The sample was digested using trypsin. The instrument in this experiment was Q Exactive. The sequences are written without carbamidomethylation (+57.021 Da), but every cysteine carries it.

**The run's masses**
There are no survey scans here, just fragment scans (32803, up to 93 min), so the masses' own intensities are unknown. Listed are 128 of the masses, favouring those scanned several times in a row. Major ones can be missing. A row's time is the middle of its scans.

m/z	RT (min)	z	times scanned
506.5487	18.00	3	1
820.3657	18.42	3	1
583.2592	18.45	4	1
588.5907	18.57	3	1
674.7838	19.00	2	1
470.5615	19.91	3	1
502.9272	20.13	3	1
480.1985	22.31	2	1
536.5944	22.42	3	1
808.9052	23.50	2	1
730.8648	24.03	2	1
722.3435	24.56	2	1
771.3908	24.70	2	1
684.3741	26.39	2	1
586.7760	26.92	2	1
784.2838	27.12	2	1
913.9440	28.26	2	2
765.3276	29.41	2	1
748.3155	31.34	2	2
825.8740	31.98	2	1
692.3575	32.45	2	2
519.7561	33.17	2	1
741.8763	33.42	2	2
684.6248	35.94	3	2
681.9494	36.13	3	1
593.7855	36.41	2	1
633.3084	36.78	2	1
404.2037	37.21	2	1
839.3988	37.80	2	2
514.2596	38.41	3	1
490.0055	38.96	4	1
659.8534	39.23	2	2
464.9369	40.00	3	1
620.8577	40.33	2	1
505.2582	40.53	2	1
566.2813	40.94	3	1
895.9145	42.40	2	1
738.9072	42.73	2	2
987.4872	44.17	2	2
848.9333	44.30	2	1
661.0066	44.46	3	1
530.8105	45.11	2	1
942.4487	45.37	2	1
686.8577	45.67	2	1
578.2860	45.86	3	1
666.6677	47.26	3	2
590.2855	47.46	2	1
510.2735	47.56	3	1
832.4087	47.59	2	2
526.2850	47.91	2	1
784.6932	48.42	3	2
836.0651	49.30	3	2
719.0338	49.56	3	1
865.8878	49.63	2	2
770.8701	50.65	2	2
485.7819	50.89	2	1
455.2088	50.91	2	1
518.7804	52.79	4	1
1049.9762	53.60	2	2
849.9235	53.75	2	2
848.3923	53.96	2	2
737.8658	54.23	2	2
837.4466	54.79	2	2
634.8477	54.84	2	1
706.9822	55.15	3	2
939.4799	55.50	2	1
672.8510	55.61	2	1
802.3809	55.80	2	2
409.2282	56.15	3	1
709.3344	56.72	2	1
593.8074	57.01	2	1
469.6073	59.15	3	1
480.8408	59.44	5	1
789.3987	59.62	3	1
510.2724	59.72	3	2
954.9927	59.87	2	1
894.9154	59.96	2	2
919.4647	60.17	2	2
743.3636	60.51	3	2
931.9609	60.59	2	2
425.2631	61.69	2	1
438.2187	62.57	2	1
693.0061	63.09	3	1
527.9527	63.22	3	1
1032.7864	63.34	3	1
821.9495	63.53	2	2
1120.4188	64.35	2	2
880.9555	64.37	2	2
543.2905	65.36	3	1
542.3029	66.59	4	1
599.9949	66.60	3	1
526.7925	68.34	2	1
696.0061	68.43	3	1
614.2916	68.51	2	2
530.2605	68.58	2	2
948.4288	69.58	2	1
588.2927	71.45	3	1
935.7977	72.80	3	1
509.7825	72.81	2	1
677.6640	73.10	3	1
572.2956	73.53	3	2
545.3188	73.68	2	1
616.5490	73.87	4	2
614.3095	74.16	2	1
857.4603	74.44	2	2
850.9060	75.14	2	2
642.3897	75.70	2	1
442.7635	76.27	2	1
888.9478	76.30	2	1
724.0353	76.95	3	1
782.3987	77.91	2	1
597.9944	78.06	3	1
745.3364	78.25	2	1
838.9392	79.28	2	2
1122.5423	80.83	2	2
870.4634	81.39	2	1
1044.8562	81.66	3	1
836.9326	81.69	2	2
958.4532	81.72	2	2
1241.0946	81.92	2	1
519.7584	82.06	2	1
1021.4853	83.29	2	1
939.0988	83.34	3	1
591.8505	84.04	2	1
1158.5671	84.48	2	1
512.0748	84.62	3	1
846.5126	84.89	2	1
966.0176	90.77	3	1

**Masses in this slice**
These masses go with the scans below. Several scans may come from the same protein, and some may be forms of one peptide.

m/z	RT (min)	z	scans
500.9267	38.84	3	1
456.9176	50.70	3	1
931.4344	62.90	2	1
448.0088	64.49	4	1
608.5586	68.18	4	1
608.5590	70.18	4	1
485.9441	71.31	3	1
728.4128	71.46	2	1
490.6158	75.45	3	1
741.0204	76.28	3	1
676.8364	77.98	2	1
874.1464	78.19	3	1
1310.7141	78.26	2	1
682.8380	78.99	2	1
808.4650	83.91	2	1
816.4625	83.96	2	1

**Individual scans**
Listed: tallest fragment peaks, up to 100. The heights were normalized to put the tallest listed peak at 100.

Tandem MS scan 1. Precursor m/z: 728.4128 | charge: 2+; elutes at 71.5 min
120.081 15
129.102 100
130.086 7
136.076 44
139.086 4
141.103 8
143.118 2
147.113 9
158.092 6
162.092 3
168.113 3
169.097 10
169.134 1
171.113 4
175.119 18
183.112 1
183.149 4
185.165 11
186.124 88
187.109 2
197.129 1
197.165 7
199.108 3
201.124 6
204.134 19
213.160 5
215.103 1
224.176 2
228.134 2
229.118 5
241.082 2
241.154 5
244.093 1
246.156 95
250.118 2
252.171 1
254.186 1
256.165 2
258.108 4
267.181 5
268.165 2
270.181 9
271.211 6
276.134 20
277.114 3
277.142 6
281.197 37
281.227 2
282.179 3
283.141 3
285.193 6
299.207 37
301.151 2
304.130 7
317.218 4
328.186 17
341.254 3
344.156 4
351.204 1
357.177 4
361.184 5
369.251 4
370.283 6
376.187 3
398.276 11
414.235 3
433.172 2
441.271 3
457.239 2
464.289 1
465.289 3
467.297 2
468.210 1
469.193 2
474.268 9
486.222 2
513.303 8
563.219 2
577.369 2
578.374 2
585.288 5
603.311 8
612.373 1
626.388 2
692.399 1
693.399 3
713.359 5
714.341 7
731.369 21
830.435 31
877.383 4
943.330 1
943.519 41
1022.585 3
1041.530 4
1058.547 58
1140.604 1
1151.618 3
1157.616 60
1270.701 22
Best match: GKIVDLVQELDAR (firm, 99%)
Matched peaks:
mz,ion
158.092,y1-NH3
168.113,b2-H2O
169.097,b2-NH3
175.119,y1
185.165,internal IV-CO
186.124,b2
187.109,internal VD-CO
201.124,internal DL-CO
213.160,internal IV
215.103,internal VD
228.134,internal VQ
229.118,internal DL
246.156,y2
258.108,internal QE
271.211,a3
281.197,b3-H2O
282.179,b3-NH3
299.207,b3
328.186,internal IVD
341.254,internal KIV
344.156,y3-NH3
357.177,internal VQE
361.184,y3
370.283,a4
398.276,b4
441.271,internal IVDL
457.239,y4-NH3
474.268,y4
486.222,internal QELD
513.303,b5
603.311,y5
626.388,b6
713.359,y6-H2O
714.341,y6-NH3
731.369,y6
830.435,y7
943.519,y8
1041.530,y9-NH3
1058.547,y9
1157.616,y10
1270.701,y11

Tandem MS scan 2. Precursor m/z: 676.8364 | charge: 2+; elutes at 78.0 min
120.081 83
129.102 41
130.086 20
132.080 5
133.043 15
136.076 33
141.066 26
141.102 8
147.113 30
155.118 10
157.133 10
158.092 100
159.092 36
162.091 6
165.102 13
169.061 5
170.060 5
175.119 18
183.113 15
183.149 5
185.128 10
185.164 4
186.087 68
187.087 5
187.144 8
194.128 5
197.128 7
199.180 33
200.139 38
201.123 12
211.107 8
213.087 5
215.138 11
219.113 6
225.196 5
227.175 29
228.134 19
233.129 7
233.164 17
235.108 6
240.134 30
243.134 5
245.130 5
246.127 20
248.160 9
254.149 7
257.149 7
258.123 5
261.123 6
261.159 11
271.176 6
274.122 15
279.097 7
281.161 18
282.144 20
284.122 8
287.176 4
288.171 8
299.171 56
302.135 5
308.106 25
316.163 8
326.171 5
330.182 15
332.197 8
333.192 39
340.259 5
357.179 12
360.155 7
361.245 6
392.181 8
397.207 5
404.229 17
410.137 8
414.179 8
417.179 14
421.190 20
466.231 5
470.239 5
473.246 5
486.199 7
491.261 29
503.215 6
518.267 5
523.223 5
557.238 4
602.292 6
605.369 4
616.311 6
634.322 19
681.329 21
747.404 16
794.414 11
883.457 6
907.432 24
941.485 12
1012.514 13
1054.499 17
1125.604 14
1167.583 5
Best match: NALFCLE(+14.02)SAWK (good, 90%)
Matched peaks:
mz,ion
120.081,Imm-F
129.102,y1-H2O
130.086,y1-NH3
133.043,Imm-C(cam)
147.113,y1
157.133,internal AL-CO
158.092,a2
159.092,Imm-W
169.061,b2-NH3
185.128,internal AL
186.087,b2
233.164,internal LF-CO
246.127,internal CL-CO
257.149,internal LE(+14.02)
258.123,internal AW
261.159,internal LF
271.176,a3
274.122,internal CL
281.161,b3-H2O
282.144,b3-NH3
284.122,internal E(+14.02)SA-H2O
299.171,b3
302.135,internal E(+14.02)SA
308.106,internal FC
316.163,y2-NH3
332.197,internal ALF
333.192,y2
404.229,y3
417.179,internal CLE(+14.02)
421.190,internal LFC
473.246,y4-H2O
491.261,y4
616.311,y5-H2O
634.322,y5
747.404,y6
907.432,y7
1054.499,y8
1167.583,y9

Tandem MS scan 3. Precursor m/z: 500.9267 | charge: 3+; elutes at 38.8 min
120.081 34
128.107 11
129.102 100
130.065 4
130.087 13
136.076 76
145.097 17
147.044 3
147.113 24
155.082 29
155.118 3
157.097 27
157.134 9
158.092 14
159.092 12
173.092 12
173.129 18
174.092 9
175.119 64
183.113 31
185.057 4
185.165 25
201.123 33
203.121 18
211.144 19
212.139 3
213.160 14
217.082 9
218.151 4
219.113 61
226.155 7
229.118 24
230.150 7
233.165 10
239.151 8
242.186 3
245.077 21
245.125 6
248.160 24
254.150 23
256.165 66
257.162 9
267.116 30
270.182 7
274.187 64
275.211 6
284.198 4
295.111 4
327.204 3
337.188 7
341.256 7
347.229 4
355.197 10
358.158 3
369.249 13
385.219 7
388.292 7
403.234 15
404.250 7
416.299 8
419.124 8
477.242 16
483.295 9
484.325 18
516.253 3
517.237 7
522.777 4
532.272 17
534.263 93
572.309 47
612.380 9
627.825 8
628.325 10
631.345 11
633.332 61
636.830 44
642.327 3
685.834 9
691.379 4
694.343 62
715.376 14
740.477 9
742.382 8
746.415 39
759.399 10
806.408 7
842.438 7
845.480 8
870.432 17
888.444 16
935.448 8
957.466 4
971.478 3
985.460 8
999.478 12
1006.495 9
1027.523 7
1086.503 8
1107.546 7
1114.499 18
Best match: LN(+0.98)EVREQVEEVR (firm, 99%)
Matched peaks:
mz,ion
158.092,y1-NH3
175.119,y1
201.123,a2
229.118,b2
257.162,y2-NH3
274.187,y2
358.158,b3
385.219,y3-H2O
403.234,y3
522.777,y8++
532.272,y4
572.309,y9++
627.825,y10-H2O++
628.325,y10-H2O++ isotope
631.345,y5
636.830,y10++
685.834,y11-NH3++
694.343,y11++
759.399,y6
842.438,a7
870.432,b7
888.444,y7
1027.523,y8-NH3

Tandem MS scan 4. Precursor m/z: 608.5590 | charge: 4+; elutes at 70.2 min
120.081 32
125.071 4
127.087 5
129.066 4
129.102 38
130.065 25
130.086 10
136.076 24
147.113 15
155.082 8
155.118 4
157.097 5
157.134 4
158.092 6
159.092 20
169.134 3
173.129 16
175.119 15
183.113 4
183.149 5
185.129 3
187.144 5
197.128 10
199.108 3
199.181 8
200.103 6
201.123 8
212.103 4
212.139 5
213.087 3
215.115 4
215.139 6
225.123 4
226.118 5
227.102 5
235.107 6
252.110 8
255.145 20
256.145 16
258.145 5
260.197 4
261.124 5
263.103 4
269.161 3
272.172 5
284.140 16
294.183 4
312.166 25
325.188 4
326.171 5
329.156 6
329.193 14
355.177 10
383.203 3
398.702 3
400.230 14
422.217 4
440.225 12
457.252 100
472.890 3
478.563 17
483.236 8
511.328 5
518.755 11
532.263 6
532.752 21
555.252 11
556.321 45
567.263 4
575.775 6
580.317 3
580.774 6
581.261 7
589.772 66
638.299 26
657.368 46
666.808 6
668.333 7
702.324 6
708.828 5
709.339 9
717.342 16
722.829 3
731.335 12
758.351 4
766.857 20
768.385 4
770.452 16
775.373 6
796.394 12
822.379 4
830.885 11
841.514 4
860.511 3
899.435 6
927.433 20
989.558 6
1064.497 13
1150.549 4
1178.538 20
Best match: DGRPEIQMHNPWAQLTVGAGPR as its M+1 isotope (firm, 99%)
Matched peaks:
mz,ion
127.087,internal GP-CO
129.066,internal GA
129.102,internal VG-CO
155.082,internal GP
157.097,internal VG
158.092,y1-NH3
159.092,Imm-W
173.129,internal TV-CO
175.119,y1
183.113,internal TV-H2O
187.144,internal LT-CO
197.128,internal LT-H2O
199.108,internal PE-CO
200.103,internal AQ
201.123,internal TV
212.103,internal NP
215.139,internal LT
226.118,internal AGP
227.102,internal PE
252.110,internal HN
255.145,y2-NH3
256.145,internal PW-CO
258.145,internal TVG
272.172,y2
284.140,internal PW
312.166,y3-NH3
329.156,b3
329.193,y3
355.177,internal PWA
383.203,y4-NH3
398.702,b7++
400.230,y4
440.225,y5-NH3
457.252,y5
483.236,internal PWAQ
532.752,b9++
555.252,b5
556.321,y6
581.261,b10-NH3++
589.772,b10++
638.299,b11++
657.368,y7
668.333,b6
722.829,b12-NH3++
731.335,b12++
758.351,b13-NH3++
766.857,b13++
770.452,y8
796.394,b7
822.379,b14-NH3++
830.885,b14++
899.435,a8
927.433,b8
1064.497,b9
1150.549,a10
1178.538,b10

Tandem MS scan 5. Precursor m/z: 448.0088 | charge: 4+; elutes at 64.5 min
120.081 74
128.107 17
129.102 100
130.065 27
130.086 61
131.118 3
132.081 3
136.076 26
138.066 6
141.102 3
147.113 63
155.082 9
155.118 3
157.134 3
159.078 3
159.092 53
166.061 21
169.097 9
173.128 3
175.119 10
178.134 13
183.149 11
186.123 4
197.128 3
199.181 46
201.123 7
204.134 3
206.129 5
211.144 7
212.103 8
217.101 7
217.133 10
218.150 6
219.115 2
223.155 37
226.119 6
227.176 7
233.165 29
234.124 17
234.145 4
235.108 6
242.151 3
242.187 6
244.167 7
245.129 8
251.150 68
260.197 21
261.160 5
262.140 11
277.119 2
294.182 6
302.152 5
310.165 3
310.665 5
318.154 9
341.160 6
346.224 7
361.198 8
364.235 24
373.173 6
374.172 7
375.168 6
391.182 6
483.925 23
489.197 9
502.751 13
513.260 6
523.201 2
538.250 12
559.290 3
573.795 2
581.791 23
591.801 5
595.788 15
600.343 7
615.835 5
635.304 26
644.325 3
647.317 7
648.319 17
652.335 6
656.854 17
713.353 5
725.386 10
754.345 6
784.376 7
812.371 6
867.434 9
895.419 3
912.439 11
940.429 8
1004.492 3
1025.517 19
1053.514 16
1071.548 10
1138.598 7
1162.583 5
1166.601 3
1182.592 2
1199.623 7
Best match: LLLHLQGEREPGWLK (firm, 99%)
Matched peaks:
mz,ion
129.102,y1-H2O
130.086,y1-NH3
147.113,y1
159.092,Imm-W
199.181,a2
227.176,b2
242.187,y2-H2O
260.197,y2
341.160,internal PGW
364.235,internal LLH
483.925,y12+++
591.801,y10-NH3++
600.343,y5
656.854,y11++
725.386,y12++
1071.548,y9
1182.592,y10-NH3
1199.623,y10

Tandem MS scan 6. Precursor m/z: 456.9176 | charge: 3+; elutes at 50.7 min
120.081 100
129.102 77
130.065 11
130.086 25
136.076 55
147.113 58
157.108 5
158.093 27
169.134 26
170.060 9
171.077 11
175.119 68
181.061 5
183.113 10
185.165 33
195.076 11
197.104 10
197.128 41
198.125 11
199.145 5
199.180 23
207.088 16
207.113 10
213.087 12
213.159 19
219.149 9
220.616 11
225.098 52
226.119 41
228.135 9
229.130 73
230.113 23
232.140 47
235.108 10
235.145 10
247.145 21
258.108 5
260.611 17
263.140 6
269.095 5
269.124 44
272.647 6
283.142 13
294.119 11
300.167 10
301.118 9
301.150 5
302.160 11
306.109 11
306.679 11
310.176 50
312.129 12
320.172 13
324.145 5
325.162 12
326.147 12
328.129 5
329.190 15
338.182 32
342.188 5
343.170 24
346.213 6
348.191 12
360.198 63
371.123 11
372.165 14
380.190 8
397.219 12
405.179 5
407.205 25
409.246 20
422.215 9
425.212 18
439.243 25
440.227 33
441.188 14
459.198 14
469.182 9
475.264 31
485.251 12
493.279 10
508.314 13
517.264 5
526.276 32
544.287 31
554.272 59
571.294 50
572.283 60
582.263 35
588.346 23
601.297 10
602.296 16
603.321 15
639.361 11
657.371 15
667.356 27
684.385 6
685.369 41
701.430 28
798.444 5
Best match: LSHSFLLNPQGR (firm, 99%)
Matched peaks:
mz,ion
120.081,Imm-F
157.108,y1-H2O
158.093,y1-NH3
175.119,y1
183.113,b2-H2O
220.616,y4-NH3++
229.130,y4++
232.140,y2
283.142,internal PQG
294.119,internal SHS-H2O
312.129,internal SHS
320.172,b3-H2O
338.182,b3
342.188,y3-H2O
343.170,y3-NH3
348.191,internal SFL
360.198,y3
372.165,internal HSF
397.219,a4
407.205,b4-H2O
425.212,b4
439.243,y4-H2O
440.227,y4-NH3
459.198,internal SHSF
485.251,internal HSFL
544.287,a5
554.272,b5-H2O
571.294,y5
572.283,b5
657.371,a6
667.356,b6-H2O
684.385,y6
685.369,b6
798.444,b7

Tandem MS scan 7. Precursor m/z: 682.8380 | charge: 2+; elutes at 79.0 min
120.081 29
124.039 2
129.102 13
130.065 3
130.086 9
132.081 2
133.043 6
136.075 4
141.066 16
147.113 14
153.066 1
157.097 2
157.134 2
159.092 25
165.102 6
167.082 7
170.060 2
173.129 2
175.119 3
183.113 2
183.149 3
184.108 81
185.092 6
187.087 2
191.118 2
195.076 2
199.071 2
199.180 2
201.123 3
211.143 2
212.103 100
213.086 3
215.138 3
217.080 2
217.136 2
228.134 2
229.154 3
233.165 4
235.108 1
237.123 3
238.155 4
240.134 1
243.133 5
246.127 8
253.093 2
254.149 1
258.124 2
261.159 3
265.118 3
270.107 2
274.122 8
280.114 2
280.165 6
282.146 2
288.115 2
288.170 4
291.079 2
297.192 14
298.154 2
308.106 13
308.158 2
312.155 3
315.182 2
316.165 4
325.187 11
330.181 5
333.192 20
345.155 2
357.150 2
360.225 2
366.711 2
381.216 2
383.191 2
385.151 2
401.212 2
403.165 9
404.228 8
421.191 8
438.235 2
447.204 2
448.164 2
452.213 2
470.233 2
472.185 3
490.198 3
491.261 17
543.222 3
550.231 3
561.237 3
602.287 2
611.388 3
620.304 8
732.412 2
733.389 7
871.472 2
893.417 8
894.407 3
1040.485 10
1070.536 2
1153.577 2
Against scan 2, the neutral mass is about 12.00 Da heavier. Recurring here: that scan's y1, y2, y3 and y4.
Best match: (+26.02)-NALFCLESAWK (good, 85%)
Matched peaks:
mz,ion
120.081,Imm-F
129.102,y1-H2O
130.086,y1-NH3
133.043,Imm-C(cam)
141.066,b1
147.113,y1
159.092,Imm-W
184.108,a2
195.076,b2-NH3
199.071,internal ES-H2O
212.103,b2
215.138,internal LE-CO
217.080,internal ES
233.165,internal LF-CO
243.133,internal LE
246.127,internal CL-CO
258.124,internal AW
261.159,internal LF
274.122,internal CL
297.192,a3
308.106,internal FC
308.158,b3-NH3
315.182,y2-H2O
316.165,y2-NH3
325.187,b3
333.192,y2
345.155,internal SAW
385.151,internal CLE-H2O
403.165,internal CLE
404.228,y3
421.191,internal LFC
490.198,internal CLES
491.261,y4
550.231,internal FCLE
602.287,y5-H2O
620.304,y5
733.389,y6
893.417,y7
1040.485,y8
1153.577,y9

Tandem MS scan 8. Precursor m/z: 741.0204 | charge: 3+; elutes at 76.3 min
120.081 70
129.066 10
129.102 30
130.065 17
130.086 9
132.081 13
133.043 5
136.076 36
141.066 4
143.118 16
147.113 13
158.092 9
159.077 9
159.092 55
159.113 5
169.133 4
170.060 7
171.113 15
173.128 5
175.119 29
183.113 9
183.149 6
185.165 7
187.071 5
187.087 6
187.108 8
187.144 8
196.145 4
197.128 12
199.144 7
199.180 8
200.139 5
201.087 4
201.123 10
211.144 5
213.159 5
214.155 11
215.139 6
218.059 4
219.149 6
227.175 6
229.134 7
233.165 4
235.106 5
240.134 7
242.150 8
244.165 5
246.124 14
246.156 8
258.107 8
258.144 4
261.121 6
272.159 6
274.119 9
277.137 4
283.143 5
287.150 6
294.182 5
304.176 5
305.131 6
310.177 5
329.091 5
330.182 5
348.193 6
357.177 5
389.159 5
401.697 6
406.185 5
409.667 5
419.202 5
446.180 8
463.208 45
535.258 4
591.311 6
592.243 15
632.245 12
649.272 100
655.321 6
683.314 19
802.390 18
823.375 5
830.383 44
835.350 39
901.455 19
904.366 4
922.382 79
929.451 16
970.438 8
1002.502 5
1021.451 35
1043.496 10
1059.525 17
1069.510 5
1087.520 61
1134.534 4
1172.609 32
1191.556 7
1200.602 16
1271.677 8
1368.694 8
Best match: FRDTYFVTGIVSWGEGCAR (firm, 99%)
Matched peaks:
mz,ion
120.081,Imm-F
133.043,Imm-C(cam)
136.076,Imm-Y
141.066,internal TG-H2O
143.118,internal GI-CO
158.092,y1-NH3
159.077,internal TG
159.092,Imm-W
159.113,internal VS-CO
171.113,internal GI
173.128,internal VT-CO
175.119,y1
183.113,internal VT-H2O
185.165,internal IV-CO
187.071,internal GE
187.108,internal VS
201.123,internal VT
213.159,internal IV
218.059,internal GC
240.134,internal VTG-H2O
246.124,internal SW-CO
246.156,y2
258.144,internal VTG
272.159,internal TGI
274.119,internal SW
287.150,b2-NH3
304.176,b2
330.182,internal FVT-H2O
348.193,internal FVT
389.159,y3-NH3
406.185,y3
409.667,y7-NH3++
419.202,b3
446.180,y4-NH3
463.208,y4
535.258,b9-H2O++
632.245,y6-NH3
649.272,y6
655.321,a5
683.314,b5
802.390,a6
830.383,b6
835.350,y7
901.455,a7
904.366,y8-H2O
922.382,y8
929.451,b7
1021.451,y9
1059.525,a9
1069.510,b9-H2O
1087.520,b9
1134.534,y10
1172.609,a10
1191.556,y11
1200.602,b10
1368.694,b12-H2O

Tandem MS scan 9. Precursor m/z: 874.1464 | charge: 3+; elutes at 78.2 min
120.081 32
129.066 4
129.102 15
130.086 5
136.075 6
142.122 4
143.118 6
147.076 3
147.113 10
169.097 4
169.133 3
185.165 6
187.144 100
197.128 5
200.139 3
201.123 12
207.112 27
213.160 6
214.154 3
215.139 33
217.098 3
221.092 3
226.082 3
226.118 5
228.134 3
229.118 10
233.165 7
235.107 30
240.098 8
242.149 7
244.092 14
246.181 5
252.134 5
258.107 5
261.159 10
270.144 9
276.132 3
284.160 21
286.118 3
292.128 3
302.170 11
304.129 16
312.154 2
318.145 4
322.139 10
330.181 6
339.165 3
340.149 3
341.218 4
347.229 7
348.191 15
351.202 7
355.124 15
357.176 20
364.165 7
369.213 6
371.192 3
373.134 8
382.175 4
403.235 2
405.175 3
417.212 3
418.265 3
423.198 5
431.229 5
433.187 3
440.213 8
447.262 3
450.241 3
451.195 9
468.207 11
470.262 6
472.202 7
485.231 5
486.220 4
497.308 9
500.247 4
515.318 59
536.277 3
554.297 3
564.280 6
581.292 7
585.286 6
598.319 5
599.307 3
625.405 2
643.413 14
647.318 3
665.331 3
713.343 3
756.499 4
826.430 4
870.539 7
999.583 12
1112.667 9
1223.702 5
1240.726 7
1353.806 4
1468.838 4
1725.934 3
Best match: TLSFSFLVEQDIQIENLKPATVK (firm, 99%)
Matched peaks:
mz,ion
120.081,Imm-F
129.102,y1-H2O
130.086,y1-NH3
147.113,y1
169.097,internal PA
185.165,internal LV-CO
187.144,a2
197.128,b2-H2O
200.139,internal NL-CO
201.123,y4-NH3++
207.112,internal SF-CO
213.160,internal LV
214.154,internal IQ-CO
215.139,b2
217.098,internal SF-H2O
228.134,internal NL
229.118,internal VE
233.165,internal FL-CO
235.107,internal SF
240.098,internal EQ-H2O
242.149,internal IQ
244.092,internal QD
246.181,y2
252.134,internal PAT-H2O
258.107,internal EQ
261.159,internal FL
270.144,internal PAT
284.160,b3-H2O
302.170,b3
304.129,internal SFS-H2O
322.139,internal SFS
330.181,internal LSF-H2O
339.165,internal VEQ-H2O
347.229,y3
348.191,internal LSF
355.124,internal EQD-H2O
357.176,internal VEQ
364.165,internal FSF-H2O
369.213,internal PATV
371.192,internal QIE
373.134,internal EQD
382.175,internal FSF
418.265,y4
431.229,b4-H2O
447.262,internal SFLV
470.262,internal LVEQ
472.202,internal VEQD
486.220,internal EQDI
497.308,y5-H2O
515.318,y5
625.405,y6-H2O
643.413,y6
665.331,b6-H2O
756.499,y7
870.539,y8
999.583,y9
1112.667,y10
1223.702,y11-NH3
1240.726,y11
1353.806,y12
1468.838,y13
1725.934,y15

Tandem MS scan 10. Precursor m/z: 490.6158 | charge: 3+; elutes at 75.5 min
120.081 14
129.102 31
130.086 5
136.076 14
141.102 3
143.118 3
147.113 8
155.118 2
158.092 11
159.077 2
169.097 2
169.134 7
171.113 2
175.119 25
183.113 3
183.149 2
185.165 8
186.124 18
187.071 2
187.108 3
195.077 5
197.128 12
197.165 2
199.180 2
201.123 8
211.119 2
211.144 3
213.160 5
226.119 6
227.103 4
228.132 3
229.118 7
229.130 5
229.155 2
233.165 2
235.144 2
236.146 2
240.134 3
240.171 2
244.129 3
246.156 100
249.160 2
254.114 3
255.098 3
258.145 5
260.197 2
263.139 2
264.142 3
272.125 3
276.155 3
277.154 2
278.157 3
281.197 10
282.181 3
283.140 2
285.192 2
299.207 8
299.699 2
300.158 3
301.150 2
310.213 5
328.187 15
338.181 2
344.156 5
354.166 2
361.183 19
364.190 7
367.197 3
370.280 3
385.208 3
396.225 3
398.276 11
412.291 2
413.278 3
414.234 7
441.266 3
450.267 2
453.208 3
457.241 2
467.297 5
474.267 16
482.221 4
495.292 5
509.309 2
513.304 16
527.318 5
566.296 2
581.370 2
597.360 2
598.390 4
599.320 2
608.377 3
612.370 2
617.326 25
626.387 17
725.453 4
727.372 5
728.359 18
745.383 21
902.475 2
Relative to scan 1, this peptide measures about 14.01 Da heavier. Recurring here: scan 1's b3, b4, b5, b6, y1, y2, y3 and y4. Moved by the same mass: that scan's y5 to 617.326, y6 to 745.383.
Best match: GKIVDLVQE(+14.02)LDAR (good, 90%)
Matched peaks:
mz,ion
141.102,b3-H2O++
158.092,y1-NH3
159.077,internal DA-CO
169.097,b2-NH3
175.119,y1
185.165,internal IV-CO
186.124,b2
187.071,internal DA
201.123,internal DL-CO
213.160,internal IV
228.132,internal VQ
229.118,internal DL
229.130,y2-NH3
244.129,internal QE(+14.02)-CO
246.156,y2
254.114,internal QE(+14.02)-H2O
272.125,internal QE(+14.02)
281.197,b3-H2O
282.181,b3-NH3
299.207,b3
300.158,y5-H2O++
328.187,internal IVD
344.156,y3-NH3
361.183,y3
364.190,y6-H2O++
367.197,internal QE(+14.02)L-H2O
370.280,a4
385.208,internal QE(+14.02)L
398.276,b4
457.241,y4-NH3
474.267,y4
495.292,b5-H2O
513.304,b5
598.390,a6
599.320,y5-H2O
608.377,b6-H2O
617.326,y5
626.387,b6
725.453,b7
727.372,y6-H2O
728.359,y6-NH3
745.383,y6

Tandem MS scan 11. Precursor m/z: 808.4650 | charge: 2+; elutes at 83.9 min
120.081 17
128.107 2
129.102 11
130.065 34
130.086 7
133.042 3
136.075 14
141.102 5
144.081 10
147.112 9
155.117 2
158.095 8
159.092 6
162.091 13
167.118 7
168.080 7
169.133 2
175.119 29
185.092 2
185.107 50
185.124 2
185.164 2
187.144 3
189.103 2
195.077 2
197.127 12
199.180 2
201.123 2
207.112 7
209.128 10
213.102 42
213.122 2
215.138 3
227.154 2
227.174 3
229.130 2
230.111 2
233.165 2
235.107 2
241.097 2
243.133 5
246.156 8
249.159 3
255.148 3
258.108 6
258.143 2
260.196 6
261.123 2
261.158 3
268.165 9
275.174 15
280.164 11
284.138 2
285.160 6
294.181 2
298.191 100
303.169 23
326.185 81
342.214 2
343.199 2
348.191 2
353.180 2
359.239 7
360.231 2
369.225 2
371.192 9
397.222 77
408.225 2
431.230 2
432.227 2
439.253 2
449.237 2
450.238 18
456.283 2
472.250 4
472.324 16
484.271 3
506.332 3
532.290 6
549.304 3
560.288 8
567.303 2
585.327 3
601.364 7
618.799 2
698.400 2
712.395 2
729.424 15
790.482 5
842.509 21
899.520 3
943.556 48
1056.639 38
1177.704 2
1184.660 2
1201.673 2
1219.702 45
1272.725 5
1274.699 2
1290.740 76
Best match: (+26.02)-LWAYLTIQELLAR (fair, 80%)
Matched peaks:
mz,ion
136.075,Imm-Y
159.092,Imm-W
175.119,y1
187.144,internal LT-CO
197.127,internal LT-H2O
199.180,internal LL-CO
207.112,internal AY-CO
215.138,internal LT
227.174,internal LL
229.130,y2-NH3
230.111,internal QE-CO
235.107,internal AY
243.133,internal EL
246.156,y2
258.108,internal QE
298.191,a2
326.185,b2
342.214,y3-NH3
343.199,internal TIQ
348.191,internal AYL
353.180,internal IQE-H2O
359.239,y3
369.225,a3
371.192,internal IQE
397.222,b3
449.237,internal AYLT
456.283,internal LTIQ
472.324,y4
532.290,a4
560.288,b4
601.364,y5
712.395,y6-NH3
729.424,y6
842.509,y7
943.556,y8
1056.639,y9
1219.702,y10
1272.725,y11-H2O
1290.740,y11

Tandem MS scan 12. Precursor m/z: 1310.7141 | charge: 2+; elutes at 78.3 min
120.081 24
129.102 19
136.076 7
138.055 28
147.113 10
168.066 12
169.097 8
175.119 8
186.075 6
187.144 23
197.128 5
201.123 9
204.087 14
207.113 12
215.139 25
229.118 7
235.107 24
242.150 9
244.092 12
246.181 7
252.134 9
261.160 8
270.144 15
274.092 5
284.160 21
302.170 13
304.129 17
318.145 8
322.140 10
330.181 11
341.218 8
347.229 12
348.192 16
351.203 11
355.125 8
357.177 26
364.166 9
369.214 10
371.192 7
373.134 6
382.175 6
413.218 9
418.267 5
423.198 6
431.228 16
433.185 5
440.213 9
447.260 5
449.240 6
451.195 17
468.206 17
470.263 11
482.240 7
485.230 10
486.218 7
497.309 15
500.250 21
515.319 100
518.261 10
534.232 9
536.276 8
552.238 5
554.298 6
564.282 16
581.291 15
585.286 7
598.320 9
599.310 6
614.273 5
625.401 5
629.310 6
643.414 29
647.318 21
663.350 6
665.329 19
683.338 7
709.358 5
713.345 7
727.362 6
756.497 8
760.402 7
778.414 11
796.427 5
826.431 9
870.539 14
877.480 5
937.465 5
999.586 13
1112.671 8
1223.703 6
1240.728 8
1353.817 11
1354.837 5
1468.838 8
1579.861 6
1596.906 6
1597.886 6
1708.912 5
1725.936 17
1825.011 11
The same neutral mass as scan 9, in a different charge state and at about the same time. Shared peaks include that scan's y7, y8, y9, y10, y11, y12, y13 and y15.
Best match: TLSFSFLVEQDIQIENLKPATVK (firm, 99%)
Matched peaks:
mz,ion
120.081,Imm-F
129.102,y1-H2O
147.113,y1
169.097,internal PA
187.144,a2
197.128,b2-H2O
201.123,internal LS
207.113,internal SF-CO
215.139,b2
229.118,internal VE
235.107,internal SF
242.150,internal IQ
244.092,internal QD
246.181,y2
252.134,internal PAT-H2O
261.160,internal FL
270.144,internal PAT
284.160,b3-H2O
302.170,b3
304.129,internal SFS-H2O
322.140,internal SFS
330.181,internal LSF-H2O
347.229,y3
348.192,internal LSF
355.125,internal EQD-H2O
357.177,internal VEQ
364.166,internal FSF-H2O
369.214,internal PATV
371.192,internal QIE
373.134,internal EQD
382.175,internal FSF
418.267,y4
431.228,b4-H2O
447.260,internal SFLV
449.240,b4
470.263,internal LVEQ
486.218,internal EQDI
497.309,y5-H2O
515.319,y5
518.261,b5-H2O
536.276,b5
625.401,y6-H2O
643.414,y6
665.329,b6-H2O
683.338,b6
756.497,y7
778.414,b7-H2O
796.427,b7
870.539,y8
877.480,b8-H2O
999.586,y9
1112.671,y10
1223.703,y11-NH3
1240.728,y11
1353.817,y12
1468.838,y13
1579.861,y14-NH3
1596.906,y14
1708.912,y15-NH3
1725.936,y15
1825.011,y16

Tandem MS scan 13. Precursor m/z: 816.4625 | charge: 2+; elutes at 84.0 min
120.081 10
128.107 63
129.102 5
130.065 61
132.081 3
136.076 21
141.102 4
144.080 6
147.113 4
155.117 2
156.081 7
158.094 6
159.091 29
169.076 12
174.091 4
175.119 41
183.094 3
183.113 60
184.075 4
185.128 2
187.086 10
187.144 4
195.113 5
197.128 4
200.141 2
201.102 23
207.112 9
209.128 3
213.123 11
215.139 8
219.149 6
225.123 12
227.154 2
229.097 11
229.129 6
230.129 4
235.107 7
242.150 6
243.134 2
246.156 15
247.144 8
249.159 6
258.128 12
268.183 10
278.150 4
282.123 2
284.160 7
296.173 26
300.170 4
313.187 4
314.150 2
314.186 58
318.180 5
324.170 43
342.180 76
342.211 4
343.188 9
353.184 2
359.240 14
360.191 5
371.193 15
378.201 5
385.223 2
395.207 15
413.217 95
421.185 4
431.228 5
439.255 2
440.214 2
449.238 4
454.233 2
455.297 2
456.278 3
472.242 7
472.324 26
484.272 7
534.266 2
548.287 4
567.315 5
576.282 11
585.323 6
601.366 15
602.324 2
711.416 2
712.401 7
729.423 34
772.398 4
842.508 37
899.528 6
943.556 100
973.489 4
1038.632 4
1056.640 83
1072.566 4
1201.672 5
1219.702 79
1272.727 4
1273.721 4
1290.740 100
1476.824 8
Best match: (+42.01)-LWAYLTIQELLAR (fair, 70%)
Matched peaks:
mz,ion
128.107,a1
136.076,Imm-Y
158.094,y1-NH3
159.091,Imm-W
175.119,y1
185.128,internal LA
187.144,internal LT-CO
197.128,internal LT-H2O
207.112,internal AY-CO
215.139,internal LT
225.123,internal EL-H2O
229.129,y2-NH3
235.107,internal AY
242.150,internal IQ
243.134,internal EL
246.156,y2
314.186,a2
324.170,b2-H2O
342.180,b2
342.211,y3-NH3
353.184,internal IQE-H2O
359.240,y3
360.191,internal YLT-H2O
371.193,internal IQE
378.201,internal YLT
385.223,a3
395.207,b3-H2O
413.217,b3
421.185,internal WAY
449.238,internal AYLT
455.297,y4-NH3
456.278,internal LTIQ
472.242,internal TIQE
472.324,y4
534.266,internal WAYL
548.287,a4
576.282,b4
601.366,y5
711.416,y6-H2O
712.401,y6-NH3
729.423,y6
772.398,b6-H2O
842.508,y7
943.556,y8
1038.632,y9-H2O
1056.640,y9
1219.702,y10
1272.727,y11-H2O
1273.721,y11-NH3
1290.740,y11
1476.824,y12

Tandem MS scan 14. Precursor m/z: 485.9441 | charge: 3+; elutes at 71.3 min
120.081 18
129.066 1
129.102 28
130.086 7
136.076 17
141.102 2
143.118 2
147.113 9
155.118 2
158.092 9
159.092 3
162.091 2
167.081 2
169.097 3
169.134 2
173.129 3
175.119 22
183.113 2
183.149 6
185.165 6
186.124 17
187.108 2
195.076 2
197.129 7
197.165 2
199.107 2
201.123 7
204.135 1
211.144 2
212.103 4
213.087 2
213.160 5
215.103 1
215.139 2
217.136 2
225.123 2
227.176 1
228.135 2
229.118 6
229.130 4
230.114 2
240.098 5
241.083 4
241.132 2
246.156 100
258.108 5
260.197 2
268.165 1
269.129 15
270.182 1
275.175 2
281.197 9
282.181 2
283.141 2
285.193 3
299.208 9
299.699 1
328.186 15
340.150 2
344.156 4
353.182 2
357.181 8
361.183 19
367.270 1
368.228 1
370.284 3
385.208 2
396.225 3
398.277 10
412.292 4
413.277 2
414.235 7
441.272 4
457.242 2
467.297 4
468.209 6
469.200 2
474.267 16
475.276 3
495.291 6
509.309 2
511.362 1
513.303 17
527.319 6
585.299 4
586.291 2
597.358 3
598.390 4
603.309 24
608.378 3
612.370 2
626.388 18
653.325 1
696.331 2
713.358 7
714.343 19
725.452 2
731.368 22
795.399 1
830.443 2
The same neutral mass as scan 1, in a different charge state and at about the same time. Shared peaks include scan 1's b6, y1, y2, y3, y4, y5, y6 and y7.
Best match: GKIVDLVQELDAR (firm, 99%)
Matched peaks:
mz,ion
141.102,b3-H2O++
158.092,y1-NH3
169.097,b2-NH3
175.119,y1
185.165,internal IV-CO
186.124,b2
187.108,internal VD-CO
201.123,internal DL-CO
213.160,internal IV
215.103,internal VD
228.135,internal VQ
229.118,internal DL
229.130,y2-NH3
230.114,internal QE-CO
240.098,internal QE-H2O
246.156,y2
258.108,internal QE
281.197,b3-H2O
282.181,b3-NH3
299.208,b3
328.186,internal IVD
344.156,y3-NH3
357.181,y6-H2O++
361.183,y3
370.284,a4
398.277,b4
441.272,internal IVDL
457.242,y4-NH3
474.267,y4
495.291,b5-H2O
513.303,b5
585.299,y5-H2O
598.390,a6
603.309,y5
608.378,b6-H2O
626.388,b6
713.358,y6-H2O
714.343,y6-NH3
725.452,b7
731.368,y6
830.443,y7

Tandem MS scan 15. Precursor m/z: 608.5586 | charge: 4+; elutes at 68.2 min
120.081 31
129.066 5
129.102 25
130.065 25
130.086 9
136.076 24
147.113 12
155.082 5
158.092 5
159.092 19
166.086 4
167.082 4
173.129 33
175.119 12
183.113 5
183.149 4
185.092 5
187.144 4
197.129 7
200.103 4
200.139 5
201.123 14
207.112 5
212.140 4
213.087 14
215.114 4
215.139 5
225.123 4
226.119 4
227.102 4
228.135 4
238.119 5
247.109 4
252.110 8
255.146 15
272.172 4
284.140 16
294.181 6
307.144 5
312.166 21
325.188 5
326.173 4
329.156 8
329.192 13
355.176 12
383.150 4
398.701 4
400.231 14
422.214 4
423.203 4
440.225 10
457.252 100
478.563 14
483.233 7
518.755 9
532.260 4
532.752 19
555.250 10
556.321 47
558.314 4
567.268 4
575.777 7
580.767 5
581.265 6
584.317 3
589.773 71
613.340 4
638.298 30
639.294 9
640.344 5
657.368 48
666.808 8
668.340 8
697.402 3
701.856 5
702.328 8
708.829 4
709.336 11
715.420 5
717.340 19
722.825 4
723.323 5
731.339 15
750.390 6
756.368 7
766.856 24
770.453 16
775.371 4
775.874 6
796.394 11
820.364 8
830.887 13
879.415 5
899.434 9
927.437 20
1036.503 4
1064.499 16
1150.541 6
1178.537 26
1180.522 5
Best match: DGRPEIQMHNPWAQLTVGAGPR as its M+1 isotope (firm, 99%)
Matched peaks:
mz,ion
129.066,internal GA
155.082,internal GP
158.092,y1-NH3
159.092,Imm-W
173.129,internal TV-CO
175.119,y1
183.113,internal TV-H2O
187.144,internal LT-CO
197.129,internal LT-H2O
200.103,internal AQ
201.123,internal TV
215.139,internal LT
226.119,internal AGP
227.102,internal PE
228.135,internal VGA
252.110,internal HN
255.146,y2-NH3
272.172,y2
284.140,internal PW
312.166,y3-NH3
329.156,b3
329.192,y3
355.176,internal PWA
383.150,internal MHN
398.701,b7++
400.231,y4
440.225,y5-NH3
457.252,y5
483.233,internal PWAQ
532.752,b9++
555.250,b5
556.321,y6
580.767,b10-H2O++
581.265,b10-NH3++
589.773,b10++
638.298,b11++
640.344,y7-NH3
657.368,y7
668.340,b6
722.825,b12-NH3++
723.323,b12-NH3++ isotope
731.339,b12++
766.856,b13++
770.453,y8
796.394,b7
830.887,b14++
927.437,b8
1036.503,a9
1064.499,b9
1150.541,a10
1178.537,b10

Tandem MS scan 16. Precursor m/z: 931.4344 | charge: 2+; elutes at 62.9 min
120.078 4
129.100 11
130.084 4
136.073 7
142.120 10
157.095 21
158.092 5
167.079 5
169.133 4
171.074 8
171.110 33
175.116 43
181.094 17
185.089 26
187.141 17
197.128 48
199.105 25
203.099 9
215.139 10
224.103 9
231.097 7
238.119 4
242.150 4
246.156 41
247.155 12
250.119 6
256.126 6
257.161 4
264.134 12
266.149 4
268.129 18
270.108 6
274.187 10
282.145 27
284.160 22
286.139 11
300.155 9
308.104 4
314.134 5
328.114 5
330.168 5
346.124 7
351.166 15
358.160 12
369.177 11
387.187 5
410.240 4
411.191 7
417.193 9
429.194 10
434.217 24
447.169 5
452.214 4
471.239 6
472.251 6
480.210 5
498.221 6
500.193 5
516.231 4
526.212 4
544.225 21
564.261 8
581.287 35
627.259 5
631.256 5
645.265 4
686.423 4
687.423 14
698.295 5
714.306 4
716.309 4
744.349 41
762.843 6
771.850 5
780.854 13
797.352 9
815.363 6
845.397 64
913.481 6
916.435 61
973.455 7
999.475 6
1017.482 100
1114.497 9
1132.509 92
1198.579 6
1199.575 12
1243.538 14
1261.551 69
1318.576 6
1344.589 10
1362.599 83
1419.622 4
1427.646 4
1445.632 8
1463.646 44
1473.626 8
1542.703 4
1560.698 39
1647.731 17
Best match: ITSPTTEDTATYFCVR (firm, 99%)
Matched peaks:
mz,ion
120.078,Imm-F
136.073,Imm-Y
158.092,y1-NH3
175.116,y1
187.141,a2
197.128,b2-H2O
215.139,b2
231.097,internal TE
257.161,y2-NH3
268.129,internal TSP-H2O
274.187,y2
282.145,internal PTT-H2O
284.160,b3-H2O
286.139,internal TSP
300.155,internal PTT
308.104,internal FC
328.114,internal TED-H2O
346.124,internal TED
387.187,internal TSPT
417.193,y3-NH3
429.194,internal PTTE
434.217,y3
447.169,internal TTED
544.225,internal PTTED
564.261,y4-NH3
581.287,y4
744.349,y5
771.850,y13-H2O++
780.854,y13++
815.363,y14-H2O++
916.435,y7
1017.482,b10
1114.497,y9-H2O
1132.509,y9
1243.538,y10-H2O
1261.551,y10
1344.589,y11-H2O
1362.599,y11
1445.632,y12-H2O
1463.646,y12
1560.698,y13
1647.731,y14

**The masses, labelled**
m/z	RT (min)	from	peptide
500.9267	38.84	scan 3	LN(+0.98)EVREQVEEVR
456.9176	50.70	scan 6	LSHSFLLNPQGR
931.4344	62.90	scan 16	ITSPTTEDTATYFCVR
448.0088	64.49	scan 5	LLLHLQGEREPGWLK
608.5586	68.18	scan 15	DGRPEIQMHNPWAQLTVGAGPR as its M+1 isotope
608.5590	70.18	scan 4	DGRPEIQMHNPWAQLTVGAGPR as its M+1 isotope
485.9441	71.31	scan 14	GKIVDLVQELDAR
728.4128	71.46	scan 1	GKIVDLVQELDAR
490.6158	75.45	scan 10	GKIVDLVQE(+14.02)LDAR
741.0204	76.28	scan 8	FRDTYFVTGIVSWGEGCAR
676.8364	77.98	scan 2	NALFCLE(+14.02)SAWK
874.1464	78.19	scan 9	TLSFSFLVEQDIQIENLKPATVK
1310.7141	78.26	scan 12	TLSFSFLVEQDIQIENLKPATVK
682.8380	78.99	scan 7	(+26.02)-NALFCLESAWK
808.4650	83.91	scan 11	(+26.02)-LWAYLTIQELLAR (uncertain)
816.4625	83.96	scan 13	(+42.01)-LWAYLTIQELLAR (uncertain)